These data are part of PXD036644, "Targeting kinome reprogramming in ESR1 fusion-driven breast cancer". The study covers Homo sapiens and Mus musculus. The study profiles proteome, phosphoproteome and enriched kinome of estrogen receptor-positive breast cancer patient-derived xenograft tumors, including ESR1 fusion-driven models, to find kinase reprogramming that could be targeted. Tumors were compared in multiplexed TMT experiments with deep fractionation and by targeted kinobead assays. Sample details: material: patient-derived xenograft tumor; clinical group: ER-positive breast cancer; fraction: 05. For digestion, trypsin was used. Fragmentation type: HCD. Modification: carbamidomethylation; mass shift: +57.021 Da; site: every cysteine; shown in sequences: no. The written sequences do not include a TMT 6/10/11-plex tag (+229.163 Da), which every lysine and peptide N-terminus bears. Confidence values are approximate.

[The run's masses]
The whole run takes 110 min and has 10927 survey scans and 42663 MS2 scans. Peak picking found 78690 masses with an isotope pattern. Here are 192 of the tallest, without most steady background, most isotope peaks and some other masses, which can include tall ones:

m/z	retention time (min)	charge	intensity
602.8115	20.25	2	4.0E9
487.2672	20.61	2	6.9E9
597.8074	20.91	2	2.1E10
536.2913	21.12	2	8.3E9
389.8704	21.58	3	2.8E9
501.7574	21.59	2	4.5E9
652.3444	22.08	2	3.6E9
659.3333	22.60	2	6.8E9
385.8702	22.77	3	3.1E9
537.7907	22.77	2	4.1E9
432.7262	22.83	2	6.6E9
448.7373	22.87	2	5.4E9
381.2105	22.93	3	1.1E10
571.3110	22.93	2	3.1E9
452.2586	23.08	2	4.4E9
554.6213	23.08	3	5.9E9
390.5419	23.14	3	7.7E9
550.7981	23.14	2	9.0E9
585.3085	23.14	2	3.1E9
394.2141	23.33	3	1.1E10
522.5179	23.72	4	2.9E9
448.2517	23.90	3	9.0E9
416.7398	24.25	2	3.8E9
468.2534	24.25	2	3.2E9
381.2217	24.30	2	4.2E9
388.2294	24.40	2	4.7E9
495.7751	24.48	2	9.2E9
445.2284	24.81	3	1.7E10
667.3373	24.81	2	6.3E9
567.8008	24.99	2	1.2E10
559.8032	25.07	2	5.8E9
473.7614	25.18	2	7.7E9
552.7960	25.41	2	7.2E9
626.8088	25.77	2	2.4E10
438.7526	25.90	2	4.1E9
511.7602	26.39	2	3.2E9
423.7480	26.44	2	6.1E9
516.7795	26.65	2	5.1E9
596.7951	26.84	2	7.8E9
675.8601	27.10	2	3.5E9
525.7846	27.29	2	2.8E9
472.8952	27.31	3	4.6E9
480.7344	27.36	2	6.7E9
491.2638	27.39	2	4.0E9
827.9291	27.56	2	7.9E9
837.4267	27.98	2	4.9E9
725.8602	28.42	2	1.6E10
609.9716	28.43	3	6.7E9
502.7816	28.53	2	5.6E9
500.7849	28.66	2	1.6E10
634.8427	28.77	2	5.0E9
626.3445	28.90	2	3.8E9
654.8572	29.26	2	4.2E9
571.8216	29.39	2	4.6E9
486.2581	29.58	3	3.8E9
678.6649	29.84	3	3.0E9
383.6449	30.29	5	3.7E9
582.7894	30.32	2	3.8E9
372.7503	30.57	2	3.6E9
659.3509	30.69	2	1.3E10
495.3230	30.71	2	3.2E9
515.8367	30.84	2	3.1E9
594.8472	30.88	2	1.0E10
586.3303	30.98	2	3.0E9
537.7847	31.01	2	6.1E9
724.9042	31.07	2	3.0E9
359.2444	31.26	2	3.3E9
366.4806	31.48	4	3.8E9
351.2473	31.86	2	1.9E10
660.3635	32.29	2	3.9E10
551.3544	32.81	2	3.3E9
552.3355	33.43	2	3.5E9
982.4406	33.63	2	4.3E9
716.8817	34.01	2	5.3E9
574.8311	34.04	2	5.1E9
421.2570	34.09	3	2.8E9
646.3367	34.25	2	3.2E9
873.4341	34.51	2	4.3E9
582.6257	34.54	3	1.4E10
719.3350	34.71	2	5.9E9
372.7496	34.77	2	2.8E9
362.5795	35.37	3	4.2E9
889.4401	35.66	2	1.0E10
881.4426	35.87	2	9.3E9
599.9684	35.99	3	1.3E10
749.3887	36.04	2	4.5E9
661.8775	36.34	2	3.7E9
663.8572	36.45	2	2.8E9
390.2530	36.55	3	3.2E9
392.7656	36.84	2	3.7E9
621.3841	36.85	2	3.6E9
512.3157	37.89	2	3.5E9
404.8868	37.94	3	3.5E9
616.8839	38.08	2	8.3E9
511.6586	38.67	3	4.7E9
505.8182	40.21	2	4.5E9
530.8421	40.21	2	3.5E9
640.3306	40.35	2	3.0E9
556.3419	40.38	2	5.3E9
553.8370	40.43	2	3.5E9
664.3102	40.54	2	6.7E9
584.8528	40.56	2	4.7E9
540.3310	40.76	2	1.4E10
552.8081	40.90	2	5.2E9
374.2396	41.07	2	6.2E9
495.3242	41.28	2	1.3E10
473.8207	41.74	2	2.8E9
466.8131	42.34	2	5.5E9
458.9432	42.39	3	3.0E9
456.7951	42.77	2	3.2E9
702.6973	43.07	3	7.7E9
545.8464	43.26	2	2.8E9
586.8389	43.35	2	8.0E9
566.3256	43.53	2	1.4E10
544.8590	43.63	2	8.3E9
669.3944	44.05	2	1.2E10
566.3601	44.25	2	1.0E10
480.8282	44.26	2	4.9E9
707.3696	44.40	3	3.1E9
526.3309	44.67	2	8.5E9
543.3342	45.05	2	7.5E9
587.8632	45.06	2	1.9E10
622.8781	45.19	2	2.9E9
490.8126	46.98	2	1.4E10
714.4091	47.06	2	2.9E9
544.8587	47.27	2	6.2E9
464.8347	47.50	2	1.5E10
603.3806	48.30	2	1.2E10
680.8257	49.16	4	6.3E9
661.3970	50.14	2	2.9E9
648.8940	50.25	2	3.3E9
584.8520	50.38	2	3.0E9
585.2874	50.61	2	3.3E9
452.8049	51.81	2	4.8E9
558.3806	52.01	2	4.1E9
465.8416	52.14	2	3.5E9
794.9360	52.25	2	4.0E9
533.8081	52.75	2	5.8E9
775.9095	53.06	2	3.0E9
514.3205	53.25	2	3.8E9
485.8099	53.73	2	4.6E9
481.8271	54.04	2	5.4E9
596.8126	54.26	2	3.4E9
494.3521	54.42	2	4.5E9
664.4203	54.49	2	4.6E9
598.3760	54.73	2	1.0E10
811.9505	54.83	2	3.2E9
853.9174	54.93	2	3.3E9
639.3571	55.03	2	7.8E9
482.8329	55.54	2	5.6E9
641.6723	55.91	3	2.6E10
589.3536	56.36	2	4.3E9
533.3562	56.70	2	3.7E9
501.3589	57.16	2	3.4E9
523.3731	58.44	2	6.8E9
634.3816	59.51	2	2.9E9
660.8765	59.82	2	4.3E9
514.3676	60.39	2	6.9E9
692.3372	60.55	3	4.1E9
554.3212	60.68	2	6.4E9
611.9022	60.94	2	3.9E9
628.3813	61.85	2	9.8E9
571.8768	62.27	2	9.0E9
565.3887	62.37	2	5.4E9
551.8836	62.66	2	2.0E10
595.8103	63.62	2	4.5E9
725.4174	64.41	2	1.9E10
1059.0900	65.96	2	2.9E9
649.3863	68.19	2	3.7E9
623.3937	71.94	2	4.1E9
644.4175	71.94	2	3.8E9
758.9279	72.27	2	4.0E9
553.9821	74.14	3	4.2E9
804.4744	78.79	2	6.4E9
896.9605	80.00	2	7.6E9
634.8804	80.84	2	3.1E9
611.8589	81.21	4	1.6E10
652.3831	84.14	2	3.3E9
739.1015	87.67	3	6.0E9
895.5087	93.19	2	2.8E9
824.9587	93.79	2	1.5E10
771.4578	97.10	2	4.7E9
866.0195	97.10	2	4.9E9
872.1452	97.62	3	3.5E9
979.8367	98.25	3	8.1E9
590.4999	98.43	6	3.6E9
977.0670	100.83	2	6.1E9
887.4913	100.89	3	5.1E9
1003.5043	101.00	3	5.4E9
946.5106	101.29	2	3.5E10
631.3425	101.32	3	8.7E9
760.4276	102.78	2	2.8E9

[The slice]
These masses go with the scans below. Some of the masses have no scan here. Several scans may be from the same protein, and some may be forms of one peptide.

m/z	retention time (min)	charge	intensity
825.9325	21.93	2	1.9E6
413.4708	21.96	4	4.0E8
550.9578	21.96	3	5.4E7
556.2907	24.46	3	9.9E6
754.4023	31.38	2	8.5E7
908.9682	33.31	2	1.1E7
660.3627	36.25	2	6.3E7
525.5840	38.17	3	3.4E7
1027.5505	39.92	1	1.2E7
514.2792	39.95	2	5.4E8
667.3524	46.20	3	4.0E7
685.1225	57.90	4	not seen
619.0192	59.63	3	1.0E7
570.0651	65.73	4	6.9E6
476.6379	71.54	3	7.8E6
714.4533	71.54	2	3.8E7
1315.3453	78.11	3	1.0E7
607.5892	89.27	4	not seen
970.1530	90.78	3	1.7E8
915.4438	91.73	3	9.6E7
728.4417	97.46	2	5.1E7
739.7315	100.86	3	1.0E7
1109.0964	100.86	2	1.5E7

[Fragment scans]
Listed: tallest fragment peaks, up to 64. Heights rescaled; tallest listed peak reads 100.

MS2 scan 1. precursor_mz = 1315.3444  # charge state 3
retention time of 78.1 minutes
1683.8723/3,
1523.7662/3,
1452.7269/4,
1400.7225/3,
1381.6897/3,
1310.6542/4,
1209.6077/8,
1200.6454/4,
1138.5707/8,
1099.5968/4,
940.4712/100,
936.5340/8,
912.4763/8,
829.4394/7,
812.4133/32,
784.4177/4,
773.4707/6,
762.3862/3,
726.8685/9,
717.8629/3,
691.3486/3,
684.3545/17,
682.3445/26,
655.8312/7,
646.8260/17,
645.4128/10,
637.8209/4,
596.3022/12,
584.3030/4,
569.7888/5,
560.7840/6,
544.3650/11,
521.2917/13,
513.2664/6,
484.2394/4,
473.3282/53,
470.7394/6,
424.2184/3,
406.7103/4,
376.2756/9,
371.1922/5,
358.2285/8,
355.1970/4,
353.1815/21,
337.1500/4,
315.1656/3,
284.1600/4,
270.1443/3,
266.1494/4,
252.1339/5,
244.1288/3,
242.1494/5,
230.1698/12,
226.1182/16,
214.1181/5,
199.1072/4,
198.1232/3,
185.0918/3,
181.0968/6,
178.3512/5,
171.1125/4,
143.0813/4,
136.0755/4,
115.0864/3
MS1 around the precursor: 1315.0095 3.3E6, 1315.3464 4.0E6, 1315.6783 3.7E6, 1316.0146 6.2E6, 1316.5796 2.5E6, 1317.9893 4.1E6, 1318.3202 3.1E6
Ion assignments: 376.2756 = y1; 473.3282 = y2; 544.3650 = y3; 645.4128 = y4; 773.4707 = y5; 936.5340 = y6; 1099.5968 = y7; 1200.6454 = y8; 1400.7225 = y10; 1683.8723 = y13; 358.2285 = b1; 521.2917 = b2; 684.3545 = b3; 812.4133 = b4; 940.4712 = b5; 1138.5707 = b7; 1209.6077 = b8; 1310.6542 = b9; 1381.6897 = b10; 1452.7269 = b11; 1523.7662 = b12; 784.4177 = a4; 912.4763 = a5; 115.0864 = internal-AA-CO; 143.0813 = internal-AA; 171.1125 = internal-AV; 181.0968 = internal-PT-H2O; 185.0918 = internal-PS; 198.1232 = internal-QP-CO; 199.1072 = internal-PT; 214.1181 = internal-AAA; 226.1182 = internal-QP; 242.1494 = internal-AAV; 244.1288 = internal-ATA; 252.1339 = internal-PTA-H2O; 266.1494 = internal-PSV-H2O; 270.1443 = internal-PTA; 284.1600 = internal-PSV; 315.1656 = internal-ATAA; 355.1970 = internal-PSVA; 371.1922 = internal-PTAT; 484.2394 = internal-PSVAE; 513.2664 = internal-PTATAA; 136.0755 = imm(Y); 230.1698 = whole tag
Candidates: {"QYYQQPTATAAAVAAAAQPQPSVAETYYQTAPK isolated at M+1": "fairly high, 95%"}
Source protein: Zinc finger RNA-binding protein (ZFR, Q96KR1)

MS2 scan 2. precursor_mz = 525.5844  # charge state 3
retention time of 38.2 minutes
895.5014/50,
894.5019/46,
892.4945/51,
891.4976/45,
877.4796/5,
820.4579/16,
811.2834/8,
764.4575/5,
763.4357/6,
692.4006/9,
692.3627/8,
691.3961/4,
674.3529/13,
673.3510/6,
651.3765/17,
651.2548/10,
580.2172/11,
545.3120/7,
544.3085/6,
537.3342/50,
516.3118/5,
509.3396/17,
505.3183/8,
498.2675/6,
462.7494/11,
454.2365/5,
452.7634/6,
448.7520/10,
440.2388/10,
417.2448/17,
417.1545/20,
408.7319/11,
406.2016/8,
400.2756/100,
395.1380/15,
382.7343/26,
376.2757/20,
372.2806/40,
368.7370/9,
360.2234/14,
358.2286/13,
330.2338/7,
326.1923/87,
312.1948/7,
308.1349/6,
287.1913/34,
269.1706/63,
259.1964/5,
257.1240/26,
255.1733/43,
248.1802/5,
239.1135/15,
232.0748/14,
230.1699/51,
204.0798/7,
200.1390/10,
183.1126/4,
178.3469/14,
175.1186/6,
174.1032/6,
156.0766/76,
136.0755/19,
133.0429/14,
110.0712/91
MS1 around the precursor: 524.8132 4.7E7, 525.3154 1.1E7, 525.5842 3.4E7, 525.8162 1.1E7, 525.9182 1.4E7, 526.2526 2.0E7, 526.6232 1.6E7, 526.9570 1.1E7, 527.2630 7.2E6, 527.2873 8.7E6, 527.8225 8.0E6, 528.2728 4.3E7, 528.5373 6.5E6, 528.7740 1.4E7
Ion assignments: 156.0766 = y1; 257.1240 = y2; 417.1545 = y3; 580.2172 = y4; 651.2548 = y5; 811.2834 = y6; 287.1913 = b1; 400.2756 = b2; 537.3342 = b3; 269.1706 = b3++; 651.3765 = b4; 326.1923 = b4++; 764.4575 = b5; 382.7343 = b5++; 462.7494 = b6++; 498.2675 = b7++; 239.1135 = y2-H2O; 454.2365 = b6-NH3++; 259.1964 = a1; 372.2806 = a2; 509.3396 = a3; 204.0798 = internal-CA-CO; 232.0748 = internal-CA; 395.1380 = internal-CAY; 110.0712 = imm(H); 133.0429 = imm(C(cam)); 136.0755 = imm(Y); 230.1699 = whole tag
Candidates: {"GLHNLCAYCTH": "high, 99%"}
Source protein: Metaxin-1 (MTX1, Q13505)

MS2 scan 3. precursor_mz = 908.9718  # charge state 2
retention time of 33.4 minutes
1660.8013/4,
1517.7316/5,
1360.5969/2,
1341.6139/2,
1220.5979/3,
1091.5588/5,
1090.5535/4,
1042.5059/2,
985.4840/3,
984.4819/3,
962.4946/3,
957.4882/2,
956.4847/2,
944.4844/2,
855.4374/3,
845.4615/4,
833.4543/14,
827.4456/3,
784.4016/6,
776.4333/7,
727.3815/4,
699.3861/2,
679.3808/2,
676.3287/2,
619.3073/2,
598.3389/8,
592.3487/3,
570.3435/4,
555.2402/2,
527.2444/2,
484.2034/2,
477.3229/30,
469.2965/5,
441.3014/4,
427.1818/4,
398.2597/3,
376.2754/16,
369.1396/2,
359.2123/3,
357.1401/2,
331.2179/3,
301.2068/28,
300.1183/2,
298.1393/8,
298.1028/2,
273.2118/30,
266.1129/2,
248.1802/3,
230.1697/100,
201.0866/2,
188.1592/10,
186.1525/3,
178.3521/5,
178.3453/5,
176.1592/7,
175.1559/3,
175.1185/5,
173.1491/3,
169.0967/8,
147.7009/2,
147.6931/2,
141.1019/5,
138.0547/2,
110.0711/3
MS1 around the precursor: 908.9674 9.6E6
Ion assignments: 376.2754 = y1; 477.3229 = y2; 592.3487 = y3; 679.3808 = y4; 776.4333 = y5; 833.4543 = y6; 962.4946 = y7; 1090.5535 = y9; 301.2068 = b1; 398.2597 = b2; 469.2965 = b3; 598.3389 = b4; 727.3815 = b5; 784.4016 = b6; 855.4374 = b7; 984.4819 = b8; 944.4844 = y7-H2O; 273.2118 = a1; 441.3014 = a3; 570.3435 = a4; 699.3861 = a5; 827.4456 = a7; 956.4847 = a8; 141.1019 = internal-PA-CO; 169.0967 = internal-PA; 201.0866 = internal-AE; 298.1393 = internal-PAE; 300.1183 = internal-PSD; 357.1401 = internal-GPSD; 427.1818 = internal-PAEE; 484.2034 = internal-PAEEG; 555.2402 = internal-PAEEGA; 230.1697 = whole tag; 985.4840 = b8 isotope; 1091.5588 = y9 isotope
Candidates: {"APAEEGAEGPSDTK": "high, 99%"}
Source protein: Zinc finger protein 516 (ZNF516, Q92618)

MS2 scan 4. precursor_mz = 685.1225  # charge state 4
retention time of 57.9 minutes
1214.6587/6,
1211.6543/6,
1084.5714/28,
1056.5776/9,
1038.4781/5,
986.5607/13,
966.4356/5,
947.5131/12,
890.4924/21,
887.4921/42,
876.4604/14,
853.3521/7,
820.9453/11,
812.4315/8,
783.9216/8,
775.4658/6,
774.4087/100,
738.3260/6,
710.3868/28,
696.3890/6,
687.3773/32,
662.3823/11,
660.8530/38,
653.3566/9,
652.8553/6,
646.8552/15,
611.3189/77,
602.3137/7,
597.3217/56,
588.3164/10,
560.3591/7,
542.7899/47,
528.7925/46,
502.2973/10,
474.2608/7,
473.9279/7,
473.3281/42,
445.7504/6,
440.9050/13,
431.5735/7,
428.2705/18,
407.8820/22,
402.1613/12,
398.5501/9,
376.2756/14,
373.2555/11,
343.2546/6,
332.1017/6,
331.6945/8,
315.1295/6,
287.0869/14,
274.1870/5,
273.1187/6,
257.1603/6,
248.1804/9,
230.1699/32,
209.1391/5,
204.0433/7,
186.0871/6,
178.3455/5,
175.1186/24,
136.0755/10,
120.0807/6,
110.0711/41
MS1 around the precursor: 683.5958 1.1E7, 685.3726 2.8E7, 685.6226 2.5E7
Ion assignments: 175.1186 = y1; 274.1870 = y2; 373.2555 = y3; 502.2973 = y4; 687.3773 = y6; 774.4087 = y7; 887.4921 = y8; 986.5607 = y9; 428.2705 = b2; 662.3823 = b4; 331.6945 = b4++; 775.4658 = b5; 890.4924 = b6; 445.7504 = b6++; 947.5131 = b7; 474.2608 = b7++; 1084.5714 = b8; 542.7899 = b8++; 611.3189 = b9++; 407.8820 = b9+++; 660.8530 = b10++; 440.9050 = b10+++; 710.3868 = b11++; 473.9279 = b11+++; 783.9216 = b12++; 812.4315 = b13++; 876.4604 = b14++; 257.1603 = y2-NH3; 602.3137 = b9-H2O++; 1056.5776 = a8; 186.0871 = internal-GQ; 273.1187 = internal-SGQ; 315.1295 = internal-GQE; 402.1613 = internal-SGQE; 110.0711 = imm(H); 120.0807 = imm(F); 230.1699 = whole tag
Candidates: {"PTPHLDGHHVVFGQVISGQEVVR": "high, 99%"}
Source protein: Peptidyl-prolyl cis-trans isomerase G (PPIG, Q13427)

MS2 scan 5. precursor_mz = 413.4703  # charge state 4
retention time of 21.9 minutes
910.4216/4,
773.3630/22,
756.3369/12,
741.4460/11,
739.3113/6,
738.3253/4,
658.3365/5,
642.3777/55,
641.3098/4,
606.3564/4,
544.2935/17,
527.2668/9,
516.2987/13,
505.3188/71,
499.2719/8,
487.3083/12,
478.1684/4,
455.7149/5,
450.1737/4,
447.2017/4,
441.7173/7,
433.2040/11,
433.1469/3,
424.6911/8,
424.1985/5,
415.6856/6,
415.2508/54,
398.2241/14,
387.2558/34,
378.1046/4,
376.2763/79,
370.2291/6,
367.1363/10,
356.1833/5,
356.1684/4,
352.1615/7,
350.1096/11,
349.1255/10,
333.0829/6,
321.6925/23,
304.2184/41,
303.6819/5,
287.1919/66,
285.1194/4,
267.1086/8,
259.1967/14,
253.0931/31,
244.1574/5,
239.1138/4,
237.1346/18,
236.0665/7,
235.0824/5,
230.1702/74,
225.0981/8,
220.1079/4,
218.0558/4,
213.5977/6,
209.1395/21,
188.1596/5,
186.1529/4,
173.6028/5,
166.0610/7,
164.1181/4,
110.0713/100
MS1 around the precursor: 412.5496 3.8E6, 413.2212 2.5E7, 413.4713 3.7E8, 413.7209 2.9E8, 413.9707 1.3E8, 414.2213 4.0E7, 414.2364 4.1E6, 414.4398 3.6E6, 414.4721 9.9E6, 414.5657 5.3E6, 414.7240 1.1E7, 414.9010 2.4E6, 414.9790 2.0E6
Ion assignments: 376.2763 = y1; 505.3188 = y2; 642.3777 = y3; 321.6925 = y3++; 741.4460 = y4; 287.1919 = b1; 415.2508 = b2; 544.2935 = b3; 658.3365 = b4; 773.3630 = b5; 910.4216 = b6; 455.7149 = b6++; 487.3083 = y2-H2O; 244.1574 = y2-H2O++; 398.2241 = b2-NH3; 527.2668 = b3-NH3; 641.3098 = b4-NH3; 756.3369 = b5-NH3; 447.2017 = b6-NH3++; 259.1967 = a1; 387.2558 = a2; 516.2987 = a3; 209.1395 = internal-HV-CO; 225.0981 = internal-DH-CO; 237.1346 = internal-HV; 239.1138 = internal-HE-CO; 253.0931 = internal-DH; 267.1086 = internal-HE; 352.1615 = internal-DHV; 367.1363 = internal-NDH; 110.0713 = imm(H); 230.1702 = whole tag
Candidates: {"GQENDHVHEK": "high, 99%"}
Source protein: Peptidyl-prolyl cis-trans isomerase G (PPIG, Q13427)

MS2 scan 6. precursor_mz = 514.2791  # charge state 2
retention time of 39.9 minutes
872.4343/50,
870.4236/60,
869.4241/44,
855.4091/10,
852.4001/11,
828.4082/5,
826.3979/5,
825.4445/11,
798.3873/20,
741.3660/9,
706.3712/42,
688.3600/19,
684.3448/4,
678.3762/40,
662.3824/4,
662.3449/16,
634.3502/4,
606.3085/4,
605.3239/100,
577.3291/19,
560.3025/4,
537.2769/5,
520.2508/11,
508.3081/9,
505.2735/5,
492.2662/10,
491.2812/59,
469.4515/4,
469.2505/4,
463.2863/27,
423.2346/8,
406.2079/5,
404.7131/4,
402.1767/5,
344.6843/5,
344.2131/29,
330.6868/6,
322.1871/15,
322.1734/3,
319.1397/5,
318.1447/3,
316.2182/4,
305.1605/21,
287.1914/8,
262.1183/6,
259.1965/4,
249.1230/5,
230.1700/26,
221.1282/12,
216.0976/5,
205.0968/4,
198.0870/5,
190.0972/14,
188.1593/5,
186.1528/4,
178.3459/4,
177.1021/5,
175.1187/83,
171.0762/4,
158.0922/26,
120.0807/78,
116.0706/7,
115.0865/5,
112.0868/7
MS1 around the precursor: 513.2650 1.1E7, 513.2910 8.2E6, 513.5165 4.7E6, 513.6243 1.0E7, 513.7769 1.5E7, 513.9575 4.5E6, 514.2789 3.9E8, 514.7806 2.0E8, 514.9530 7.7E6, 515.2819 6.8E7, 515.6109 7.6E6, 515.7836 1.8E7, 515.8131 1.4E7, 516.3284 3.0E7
Ion assignments: 175.1187 = y1; 322.1871 = y2; 423.2346 = y3; 537.2769 = y4; 684.3448 = y5; 741.3660 = y6; 287.1914 = b1; 344.2131 = b2; 491.2812 = b3; 605.3239 = b4; 706.3712 = b5; 158.0922 = y1-NH3; 305.1605 = y2-NH3; 406.2079 = y3-NH3; 520.2508 = y4-NH3; 688.3600 = b5-H2O; 259.1965 = a1; 316.2182 = a2; 463.2863 = a3; 577.3291 = a4; 678.3762 = a5; 505.2735 = prec-H2O++; 177.1021 = internal-GF-CO; 198.0870 = internal-NT-H2O; 205.0968 = internal-GF; 216.0976 = internal-NT; 221.1282 = internal-TF-CO; 249.1230 = internal-TF; 262.1183 = internal-FN; 319.1397 = internal-GFN; 112.0868 = imm(R-NH3); 120.0807 = imm(F); 230.1700 = whole tag
Candidates: {"GGFNTFR": "high, 99%"}
Source protein: Probable ATP-dependent RNA helicase DDX5 (DDX5, P17844)

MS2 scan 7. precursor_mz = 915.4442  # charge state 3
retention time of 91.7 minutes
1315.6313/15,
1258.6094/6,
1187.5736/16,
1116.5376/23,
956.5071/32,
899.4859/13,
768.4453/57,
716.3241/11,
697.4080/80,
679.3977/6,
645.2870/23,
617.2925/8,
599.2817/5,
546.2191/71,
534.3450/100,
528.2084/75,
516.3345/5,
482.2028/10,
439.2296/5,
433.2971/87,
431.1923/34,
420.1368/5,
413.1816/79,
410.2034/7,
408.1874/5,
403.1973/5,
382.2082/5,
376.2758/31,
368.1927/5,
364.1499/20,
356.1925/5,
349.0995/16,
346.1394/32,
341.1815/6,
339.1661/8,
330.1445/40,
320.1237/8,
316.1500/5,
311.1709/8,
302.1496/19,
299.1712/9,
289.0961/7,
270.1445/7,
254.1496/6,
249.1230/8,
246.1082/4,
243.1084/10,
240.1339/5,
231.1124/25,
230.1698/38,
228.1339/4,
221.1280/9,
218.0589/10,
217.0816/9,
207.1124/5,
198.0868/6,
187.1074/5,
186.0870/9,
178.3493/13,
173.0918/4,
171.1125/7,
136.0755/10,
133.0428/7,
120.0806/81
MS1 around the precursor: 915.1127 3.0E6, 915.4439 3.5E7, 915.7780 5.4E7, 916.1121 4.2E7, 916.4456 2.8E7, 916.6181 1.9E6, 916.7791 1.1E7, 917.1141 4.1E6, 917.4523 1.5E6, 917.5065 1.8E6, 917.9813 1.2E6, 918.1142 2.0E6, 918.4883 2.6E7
Ion assignments: -
Candidates: none found

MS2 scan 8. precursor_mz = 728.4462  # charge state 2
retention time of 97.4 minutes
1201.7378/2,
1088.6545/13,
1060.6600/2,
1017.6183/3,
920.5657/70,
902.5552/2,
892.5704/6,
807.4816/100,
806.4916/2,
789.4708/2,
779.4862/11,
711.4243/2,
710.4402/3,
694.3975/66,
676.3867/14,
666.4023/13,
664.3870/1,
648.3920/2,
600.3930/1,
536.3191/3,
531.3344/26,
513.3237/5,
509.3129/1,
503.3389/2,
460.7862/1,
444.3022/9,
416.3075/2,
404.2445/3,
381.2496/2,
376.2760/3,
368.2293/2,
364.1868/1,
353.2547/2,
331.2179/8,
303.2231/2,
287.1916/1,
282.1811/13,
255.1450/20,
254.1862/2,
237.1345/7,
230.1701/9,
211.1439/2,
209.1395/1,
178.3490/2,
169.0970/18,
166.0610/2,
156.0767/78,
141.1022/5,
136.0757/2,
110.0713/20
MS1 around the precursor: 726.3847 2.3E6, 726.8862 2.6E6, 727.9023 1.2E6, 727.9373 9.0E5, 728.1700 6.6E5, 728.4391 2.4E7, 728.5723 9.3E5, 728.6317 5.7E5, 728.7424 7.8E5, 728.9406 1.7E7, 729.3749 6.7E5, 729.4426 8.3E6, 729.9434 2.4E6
Ion assignments: 156.0767 = y1; 255.1450 = y2; 368.2293 = y3; 536.3191 = y5; 331.2179 = b1; 444.3022 = b2; 531.3344 = b3; 694.3975 = b4; 807.4816 = b5; 920.5657 = b6; 1017.6183 = b7; 1088.6545 = b8; 1201.7378 = b9; 237.1345 = y2-H2O; 513.3237 = b3-H2O; 676.3867 = b4-H2O; 789.4708 = b5-H2O; 902.5552 = b6-H2O; 303.2231 = a1; 416.3075 = a2; 503.3389 = a3; 666.4023 = a4; 779.4862 = a5; 892.5704 = a6; 1060.6600 = a8; 141.1022 = internal-PA-CO; 169.0970 = internal-PA; 211.1439 = internal-LP; 282.1811 = internal-LPA; 364.1868 = internal-LSY; 381.2496 = internal-PAIV; 110.0713 = imm(H); 136.0757 = imm(Y); 230.1701 = whole tag
Candidates: {"TLSYLLPAIVH": "fairly high, 90%"}
Source protein: Probable ATP-dependent RNA helicase DDX5 (DDX5, P17844)

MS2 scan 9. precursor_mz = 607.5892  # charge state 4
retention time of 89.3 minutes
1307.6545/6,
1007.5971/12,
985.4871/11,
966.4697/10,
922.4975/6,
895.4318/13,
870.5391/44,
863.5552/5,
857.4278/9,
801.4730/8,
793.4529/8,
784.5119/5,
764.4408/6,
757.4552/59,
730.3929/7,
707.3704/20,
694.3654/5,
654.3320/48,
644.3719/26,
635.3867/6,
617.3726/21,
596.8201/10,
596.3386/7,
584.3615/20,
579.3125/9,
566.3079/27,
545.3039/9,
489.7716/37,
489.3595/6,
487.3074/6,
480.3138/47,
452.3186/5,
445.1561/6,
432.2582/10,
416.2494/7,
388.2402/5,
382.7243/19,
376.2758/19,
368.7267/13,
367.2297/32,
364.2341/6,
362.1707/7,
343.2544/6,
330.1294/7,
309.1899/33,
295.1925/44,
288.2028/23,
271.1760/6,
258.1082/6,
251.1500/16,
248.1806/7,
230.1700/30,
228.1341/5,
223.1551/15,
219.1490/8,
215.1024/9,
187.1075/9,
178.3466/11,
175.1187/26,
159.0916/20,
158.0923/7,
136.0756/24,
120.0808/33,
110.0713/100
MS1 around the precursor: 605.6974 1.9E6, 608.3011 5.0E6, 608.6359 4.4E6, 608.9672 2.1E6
Ion assignments: 175.1187 = y1; 288.2028 = y2; 545.3039 = y4; 644.3719 = y5; 757.4552 = y6; 870.5391 = y7; 1007.5971 = y8; 367.2297 = b1; 480.3138 = b2; 617.3726 = b3; 309.1899 = b3++; 764.4408 = b4; 382.7243 = b4++; 432.2582 = b5++; 489.7716 = b6++; 596.8201 = b8++; 1307.6545 = b9; 654.3320 = b9++; 158.0923 = y1-NH3; 271.1760 = y2-NH3; 452.3186 = a2; 187.1075 = internal-VD-CO; 215.1024 = internal-VD; 223.1551 = internal-LH-CO; 228.1341 = internal-VQ; 251.1500 = internal-LH; 258.1082 = internal-QE; 330.1294 = internal-DVD; 362.1707 = internal-FVD; 364.2341 = internal-LHI; 445.1561 = internal-DVDD; 110.0713 = imm(H); 120.0808 = imm(F); 230.1700 = whole tag
Candidates: {"HLHFVDVDDLHIIVQELR": "high, 99%"}
Source protein: von Willebrand factor A domain-containing protein 1 (VWA1, Q6PCB0)

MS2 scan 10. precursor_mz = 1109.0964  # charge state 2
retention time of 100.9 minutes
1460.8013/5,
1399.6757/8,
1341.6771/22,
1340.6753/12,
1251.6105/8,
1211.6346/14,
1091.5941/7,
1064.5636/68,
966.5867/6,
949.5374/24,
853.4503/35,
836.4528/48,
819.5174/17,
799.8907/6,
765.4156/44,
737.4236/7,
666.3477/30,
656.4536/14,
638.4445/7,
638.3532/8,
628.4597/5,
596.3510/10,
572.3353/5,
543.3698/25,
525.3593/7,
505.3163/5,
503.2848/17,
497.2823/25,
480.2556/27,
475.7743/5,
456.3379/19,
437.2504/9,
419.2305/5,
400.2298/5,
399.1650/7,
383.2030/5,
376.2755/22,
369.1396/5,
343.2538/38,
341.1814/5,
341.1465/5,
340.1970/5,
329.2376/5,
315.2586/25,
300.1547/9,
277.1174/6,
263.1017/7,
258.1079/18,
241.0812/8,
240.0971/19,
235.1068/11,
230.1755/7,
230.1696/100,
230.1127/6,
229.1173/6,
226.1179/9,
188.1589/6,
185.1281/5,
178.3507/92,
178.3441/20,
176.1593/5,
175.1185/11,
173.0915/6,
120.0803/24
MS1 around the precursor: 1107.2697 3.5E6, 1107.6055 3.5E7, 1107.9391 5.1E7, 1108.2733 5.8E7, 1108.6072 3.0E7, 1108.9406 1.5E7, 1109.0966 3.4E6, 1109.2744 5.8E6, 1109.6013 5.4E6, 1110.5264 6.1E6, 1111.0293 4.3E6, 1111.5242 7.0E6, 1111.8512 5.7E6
Ion assignments: 175.1185 = y1; 400.2298 = y3; 497.2823 = y4; 596.3510 = y5; 853.4503 = y8; 1251.6105 = y11; 343.2538 = b1; 456.3379 = b2; 543.3698 = b3; 656.4536 = b4; 819.5174 = b5; 966.5867 = b6; 383.2030 = y3-NH3; 480.2556 = y4-NH3; 525.3593 = b3-H2O; 638.4445 = b4-H2O; 315.2586 = a1; 628.4597 = a4; 240.0971 = internal-GAE-H2O; 258.1079 = internal-GAE; 300.1547 = internal-AEV; 399.1650 = internal-PWD; 120.0803 = imm(F); 230.1696 = whole tag
Candidates: {"ILSLYFPWDGAEVPPQR": "high, 99%"}
Source protein: Metaxin-1 (MTX1, Q13505)

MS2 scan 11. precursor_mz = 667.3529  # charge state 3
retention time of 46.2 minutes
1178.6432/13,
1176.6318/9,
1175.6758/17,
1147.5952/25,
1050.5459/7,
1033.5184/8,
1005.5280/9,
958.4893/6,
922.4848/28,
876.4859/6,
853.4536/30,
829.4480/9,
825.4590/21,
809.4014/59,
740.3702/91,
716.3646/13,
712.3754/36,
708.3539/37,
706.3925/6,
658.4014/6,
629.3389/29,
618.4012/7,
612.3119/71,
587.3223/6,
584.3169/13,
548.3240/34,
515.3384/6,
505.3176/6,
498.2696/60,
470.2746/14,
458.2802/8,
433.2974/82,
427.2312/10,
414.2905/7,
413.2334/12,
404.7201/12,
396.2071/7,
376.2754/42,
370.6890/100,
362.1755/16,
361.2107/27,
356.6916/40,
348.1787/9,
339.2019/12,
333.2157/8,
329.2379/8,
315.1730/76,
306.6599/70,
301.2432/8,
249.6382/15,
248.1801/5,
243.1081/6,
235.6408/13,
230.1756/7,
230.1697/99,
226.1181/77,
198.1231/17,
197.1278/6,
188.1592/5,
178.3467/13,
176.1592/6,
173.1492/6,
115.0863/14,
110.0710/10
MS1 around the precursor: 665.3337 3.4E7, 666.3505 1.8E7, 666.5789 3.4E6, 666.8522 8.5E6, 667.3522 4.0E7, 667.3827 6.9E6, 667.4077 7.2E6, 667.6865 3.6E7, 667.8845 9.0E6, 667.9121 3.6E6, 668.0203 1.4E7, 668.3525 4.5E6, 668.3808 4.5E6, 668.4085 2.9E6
Ion assignments: 376.2754 = y1; 433.2974 = y2; 548.3240 = y3; 708.3539 = y4; 809.4014 = y5; 922.4848 = y6; 1050.5459 = y7; 1147.5952 = y8; 361.2107 = b1; 498.2696 = b2; 249.6382 = b2++; 612.3119 = b3; 306.6599 = b3++; 740.3702 = b4; 370.6890 = b4++; 853.4536 = b5; 427.2312 = b5++; 1033.5184 = y7-NH3; 362.1755 = b4-NH3++; 587.3223 = b8-H2O++; 333.2157 = a1; 470.2746 = a2; 584.3169 = a3; 712.3754 = a4; 825.4590 = a5; 198.1231 = internal-PQ-CO; 226.1181 = internal-PQ; 243.1081 = internal-NQ; 339.2019 = internal-QIP; 110.0710 = imm(H); 230.1697 = whole tag
Candidates: {"MHNQIPQITCDGK": "high, 99%"}
Source protein: ATP-dependent RNA helicase DDX1 (Ddx1, Q91VR5, Mus musculus)

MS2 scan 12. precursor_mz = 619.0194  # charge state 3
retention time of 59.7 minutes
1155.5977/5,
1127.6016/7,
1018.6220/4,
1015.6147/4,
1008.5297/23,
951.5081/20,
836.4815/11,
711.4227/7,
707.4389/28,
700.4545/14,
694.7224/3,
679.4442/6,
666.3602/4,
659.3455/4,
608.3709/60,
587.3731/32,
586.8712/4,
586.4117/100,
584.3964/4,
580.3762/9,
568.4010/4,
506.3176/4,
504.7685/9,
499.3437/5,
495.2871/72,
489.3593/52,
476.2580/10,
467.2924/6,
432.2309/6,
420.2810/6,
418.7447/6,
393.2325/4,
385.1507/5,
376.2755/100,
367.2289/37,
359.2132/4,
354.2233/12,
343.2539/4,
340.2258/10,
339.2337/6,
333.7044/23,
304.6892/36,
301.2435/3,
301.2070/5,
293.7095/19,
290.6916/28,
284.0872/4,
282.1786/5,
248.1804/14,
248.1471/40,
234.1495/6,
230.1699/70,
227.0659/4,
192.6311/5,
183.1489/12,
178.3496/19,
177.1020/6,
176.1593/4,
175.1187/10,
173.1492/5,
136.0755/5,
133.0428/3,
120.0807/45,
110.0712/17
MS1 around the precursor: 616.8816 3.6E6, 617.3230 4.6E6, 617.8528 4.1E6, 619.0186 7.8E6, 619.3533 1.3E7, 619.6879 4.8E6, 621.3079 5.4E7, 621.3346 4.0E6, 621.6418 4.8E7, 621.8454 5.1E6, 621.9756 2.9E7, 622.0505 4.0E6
Ion assignments: 376.2755 = y1; 489.3593 = y2; 586.4117 = y3; 293.7095 = y3++; 700.4545 = y4; 367.2289 = b1; 495.2871 = b2; 248.1471 = b2++; 608.3709 = b3; 304.6892 = b3++; 707.4389 = b4; 354.2233 = b4++; 836.4815 = b5; 418.7447 = b5++; 951.5081 = b6; 476.2580 = b6++; 1008.5297 = b7; 504.7685 = b7++; 1155.5977 = b8; 568.4010 = y3-H2O; 339.2337 = a1; 467.2924 = a2; 580.3762 = a3; 679.4442 = a4; 1127.6016 = a8; 110.0712 = imm(H); 120.0807 = imm(F); 230.1699 = whole tag
Candidates: {"HQLVEDGFNPLK": "high, 99%"}
Source protein: Long-chain fatty acid transport protein 6 (SLC27A6, Q9Y2P4)

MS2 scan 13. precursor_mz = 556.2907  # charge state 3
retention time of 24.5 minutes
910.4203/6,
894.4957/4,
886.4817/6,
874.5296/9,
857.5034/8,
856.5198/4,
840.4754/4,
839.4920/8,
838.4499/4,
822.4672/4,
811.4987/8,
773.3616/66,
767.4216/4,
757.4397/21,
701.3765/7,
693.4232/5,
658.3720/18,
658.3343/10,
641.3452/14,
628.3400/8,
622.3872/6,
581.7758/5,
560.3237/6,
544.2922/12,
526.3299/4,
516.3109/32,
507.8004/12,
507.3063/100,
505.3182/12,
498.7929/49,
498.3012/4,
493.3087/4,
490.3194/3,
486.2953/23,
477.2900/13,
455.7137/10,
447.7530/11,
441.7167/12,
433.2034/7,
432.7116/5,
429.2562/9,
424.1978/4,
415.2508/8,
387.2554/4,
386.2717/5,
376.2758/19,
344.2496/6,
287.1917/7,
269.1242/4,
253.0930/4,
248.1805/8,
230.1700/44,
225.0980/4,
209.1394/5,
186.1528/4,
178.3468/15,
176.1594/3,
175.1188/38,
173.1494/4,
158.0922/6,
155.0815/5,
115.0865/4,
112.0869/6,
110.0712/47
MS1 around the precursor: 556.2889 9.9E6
Against scan 5, the neutral mass is about 16.00 Da heavier. Shared peaks include scan 5's b2, b3, b4, b5, b6, b6++, y1 and y2. Moved by the same mass: scan 5's y3 to 658.3720, y4 to 757.4397.
Ion assignments: 376.2758 = y1; 505.3182 = y2; 658.3720 = y3; 757.4397 = y4; 894.4957 = y5; 447.7530 = y5++; 287.1917 = b1; 415.2508 = b2; 544.2922 = b3; 658.3343 = b4; 773.3616 = b5; 910.4203 = b6; 455.7137 = b6++; 581.7758 = b8++; 641.3452 = y3-NH3; 387.2554 = a2; 110.0712 = imm(H); 230.1700 = whole tag
Candidates: {"GQENDHVH(ox)EK": "fairly high, 90%"}
Source protein: Peptidyl-prolyl cis-trans isomerase G (PPIG, Q13427)

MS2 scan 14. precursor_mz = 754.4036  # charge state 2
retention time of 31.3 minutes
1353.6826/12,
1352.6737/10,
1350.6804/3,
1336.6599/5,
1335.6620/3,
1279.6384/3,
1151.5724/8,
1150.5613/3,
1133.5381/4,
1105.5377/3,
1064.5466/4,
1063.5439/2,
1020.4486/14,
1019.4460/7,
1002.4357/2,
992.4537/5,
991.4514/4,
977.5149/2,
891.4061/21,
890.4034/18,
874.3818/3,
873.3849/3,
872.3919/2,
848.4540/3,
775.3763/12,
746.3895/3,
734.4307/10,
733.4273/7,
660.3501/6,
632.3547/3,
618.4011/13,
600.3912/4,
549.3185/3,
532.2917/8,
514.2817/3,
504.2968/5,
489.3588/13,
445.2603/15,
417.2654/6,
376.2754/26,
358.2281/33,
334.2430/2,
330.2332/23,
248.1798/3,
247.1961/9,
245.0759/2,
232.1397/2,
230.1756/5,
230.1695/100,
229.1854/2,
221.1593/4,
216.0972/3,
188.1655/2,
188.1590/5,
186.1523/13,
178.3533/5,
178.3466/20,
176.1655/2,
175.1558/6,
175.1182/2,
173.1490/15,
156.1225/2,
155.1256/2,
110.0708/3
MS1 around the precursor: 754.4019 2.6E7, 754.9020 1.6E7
Ion assignments: 376.2754 = y1; 489.3588 = y2; 618.4011 = y3; 733.4273 = y4; 848.4540 = y5; 1063.5439 = y7; 358.2281 = b1; 445.2603 = b2; 532.2917 = b3; 660.3501 = b4; 775.3763 = b5; 890.4034 = b6; 1019.4460 = b7; 600.3912 = y3-H2O; 514.2817 = b3-H2O; 872.3919 = b6-H2O; 873.3849 = b6-NH3; 330.2332 = a1; 417.2654 = a2; 504.2968 = a3; 632.3547 = a4; 991.4514 = a7; 230.1695 = whole tag
Candidates: {"QSSQDN(deam)ELK": "high, 99%"}
Source protein: Peptidyl-prolyl cis-trans isomerase G (PPIG, Q13427)

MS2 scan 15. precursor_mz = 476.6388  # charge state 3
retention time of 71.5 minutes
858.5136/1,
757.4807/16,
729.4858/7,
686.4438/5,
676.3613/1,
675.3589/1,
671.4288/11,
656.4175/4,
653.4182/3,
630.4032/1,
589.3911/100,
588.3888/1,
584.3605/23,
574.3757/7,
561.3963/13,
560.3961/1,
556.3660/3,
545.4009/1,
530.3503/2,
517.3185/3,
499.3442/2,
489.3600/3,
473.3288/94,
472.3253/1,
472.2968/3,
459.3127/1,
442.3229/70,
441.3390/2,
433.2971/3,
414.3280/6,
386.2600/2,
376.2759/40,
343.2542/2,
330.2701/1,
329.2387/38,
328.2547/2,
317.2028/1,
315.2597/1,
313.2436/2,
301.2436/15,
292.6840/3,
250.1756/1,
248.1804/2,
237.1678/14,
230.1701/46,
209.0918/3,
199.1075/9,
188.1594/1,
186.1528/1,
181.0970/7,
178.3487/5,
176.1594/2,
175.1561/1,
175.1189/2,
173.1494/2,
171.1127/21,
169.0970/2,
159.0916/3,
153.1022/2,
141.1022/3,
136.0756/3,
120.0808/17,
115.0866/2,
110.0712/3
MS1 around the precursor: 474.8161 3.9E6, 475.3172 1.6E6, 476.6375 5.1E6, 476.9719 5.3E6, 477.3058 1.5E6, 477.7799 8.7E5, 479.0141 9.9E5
Ion assignments: 376.2759 = y1; 473.3288 = y2; 237.1678 = y2++; 574.3757 = y3; 671.4288 = y4; 329.2387 = b1; 442.3229 = b2; 589.3911 = b3; 686.4438 = b4; 757.4807 = b5; 556.3660 = y3-H2O; 653.4182 = y4-H2O; 301.2436 = a1; 414.3280 = a2; 561.3963 = a3; 729.4858 = a5; 141.1022 = internal-PA-CO; 169.0970 = internal-PA; 171.1127 = internal-PT-CO; 181.0970 = internal-PT-H2O; 199.1075 = internal-PT; 120.0808 = imm(F); 230.1701 = whole tag
Candidates: {"VIFPAPTPK": "high, 99%"}
Source protein: NAD(P) transhydrogenase, mitochondrial (NNT, Q13423)

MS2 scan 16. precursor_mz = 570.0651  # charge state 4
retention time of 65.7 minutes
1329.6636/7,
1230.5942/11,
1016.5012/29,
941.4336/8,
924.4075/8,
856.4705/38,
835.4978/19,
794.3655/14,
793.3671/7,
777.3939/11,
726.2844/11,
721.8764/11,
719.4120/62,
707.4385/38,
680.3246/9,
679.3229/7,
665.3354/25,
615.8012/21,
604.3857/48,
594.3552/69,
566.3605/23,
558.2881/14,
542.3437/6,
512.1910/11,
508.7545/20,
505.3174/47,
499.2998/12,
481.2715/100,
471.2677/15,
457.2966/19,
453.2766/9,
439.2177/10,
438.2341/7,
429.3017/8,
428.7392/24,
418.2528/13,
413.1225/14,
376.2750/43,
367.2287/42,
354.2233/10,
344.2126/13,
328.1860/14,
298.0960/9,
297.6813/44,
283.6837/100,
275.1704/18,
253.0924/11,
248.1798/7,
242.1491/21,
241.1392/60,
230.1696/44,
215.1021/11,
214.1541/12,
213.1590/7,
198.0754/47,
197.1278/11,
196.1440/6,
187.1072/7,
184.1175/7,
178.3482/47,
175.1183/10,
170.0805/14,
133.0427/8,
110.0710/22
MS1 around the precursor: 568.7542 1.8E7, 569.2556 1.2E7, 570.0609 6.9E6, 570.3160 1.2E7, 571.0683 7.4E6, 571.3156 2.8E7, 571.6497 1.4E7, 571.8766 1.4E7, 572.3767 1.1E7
Ion assignments: 376.2750 = y1; 505.3174 = y2; 604.3857 = y3; 719.4120 = y4; 856.4705 = y5; 428.7392 = y5++; 1016.5012 = y6; 508.7545 = y6++; 558.2881 = y7++; 1230.5942 = y8; 615.8012 = y8++; 1329.6636 = y9; 665.3354 = y9++; 721.8764 = y10++; 367.2287 = b1; 184.1175 = b1++; 481.2715 = b2; 241.1392 = b2++; 594.3552 = b3; 297.6813 = b3++; 707.4385 = b4; 354.2233 = b4++; 835.4978 = b5; 418.2528 = b5++; 777.3939 = y11-NH3++; 453.2766 = a2; 566.3605 = a3; 187.1072 = internal-VD-CO; 213.1590 = internal-IV; 214.1541 = internal-LQ-CO; 215.1021 = internal-VD; 242.1491 = internal-LQ; 253.0924 = internal-HD; 298.0960 = internal-CH; 328.1860 = internal-IVD; 413.1225 = internal-CHD; 512.1910 = internal-DVCH; 110.0710 = imm(H); 133.0427 = imm(C(cam)); 230.1696 = whole tag
Candidates: {"HNILQIVDVCHDVEK": "high, 99%"}
Source protein: Probable ATP-dependent RNA helicase DDX5 (DDX5, P17844)

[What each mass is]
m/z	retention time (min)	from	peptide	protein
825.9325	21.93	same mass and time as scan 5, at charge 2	GQENDHVHEK	PPIG
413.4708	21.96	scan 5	GQENDHVHEK	PPIG
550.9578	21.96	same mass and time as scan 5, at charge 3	GQENDHVHEK	PPIG
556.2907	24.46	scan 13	GQENDHVH(ox)EK	PPIG
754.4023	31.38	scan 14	QSSQDN(deam)ELK	PPIG
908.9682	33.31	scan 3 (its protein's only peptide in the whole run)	APAEEGAEGPSDTK	ZNF516 (rests on one peptide)
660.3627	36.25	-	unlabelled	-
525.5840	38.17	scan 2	GLHNLCAYCTH	MTX1
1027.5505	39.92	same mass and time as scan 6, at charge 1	GGFNTFR	DDX5
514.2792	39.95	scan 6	GGFNTFR	DDX5
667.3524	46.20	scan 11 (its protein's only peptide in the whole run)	MHNQIPQITCDGK	Ddx1 (rests on one peptide)
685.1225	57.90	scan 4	PTPHLDGHHVVFGQVISGQEVVR	PPIG
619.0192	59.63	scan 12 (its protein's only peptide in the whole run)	HQLVEDGFNPLK	SLC27A6 (rests on one peptide)
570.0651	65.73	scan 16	HNILQIVDVCHDVEK	DDX5
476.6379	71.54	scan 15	VIFPAPTPK	NNT
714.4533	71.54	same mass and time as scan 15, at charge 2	VIFPAPTPK	NNT
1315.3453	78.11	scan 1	QYYQQPTATAAAVAAAAQPQPSVAETYYQTAPK isolated at M+1	ZFR
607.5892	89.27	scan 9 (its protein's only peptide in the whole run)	HLHFVDVDDLHIIVQELR	VWA1 (rests on one peptide)
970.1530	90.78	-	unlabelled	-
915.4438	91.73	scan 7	unlabelled	-
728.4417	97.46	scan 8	TLSYLLPAIVH	DDX5
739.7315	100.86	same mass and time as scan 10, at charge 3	ILSLYFPWDGAEVPPQR	MTX1
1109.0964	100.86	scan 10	ILSLYFPWDGAEVPPQR	MTX1

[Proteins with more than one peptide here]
- Scans 2 and 10: 2 peptides of Metaxin-1 (MTX1, Q13505). These scans cover residues 375-402 of its 466 residues.
- Scans 4, 5, 13 and 14: 3 peptides of Peptidyl-prolyl cis-trans isomerase G (PPIG, Q13427). These scans cover residues 130-152, 694-702 and 727-736 of its 754 residues.
- Scans 6, 8 and 16: 3 peptides of Probable ATP-dependent RNA helicase DDX5 (DDX5, P17844). These scans cover residues 145-155, 311-325 and 503-509 of its 614 residues.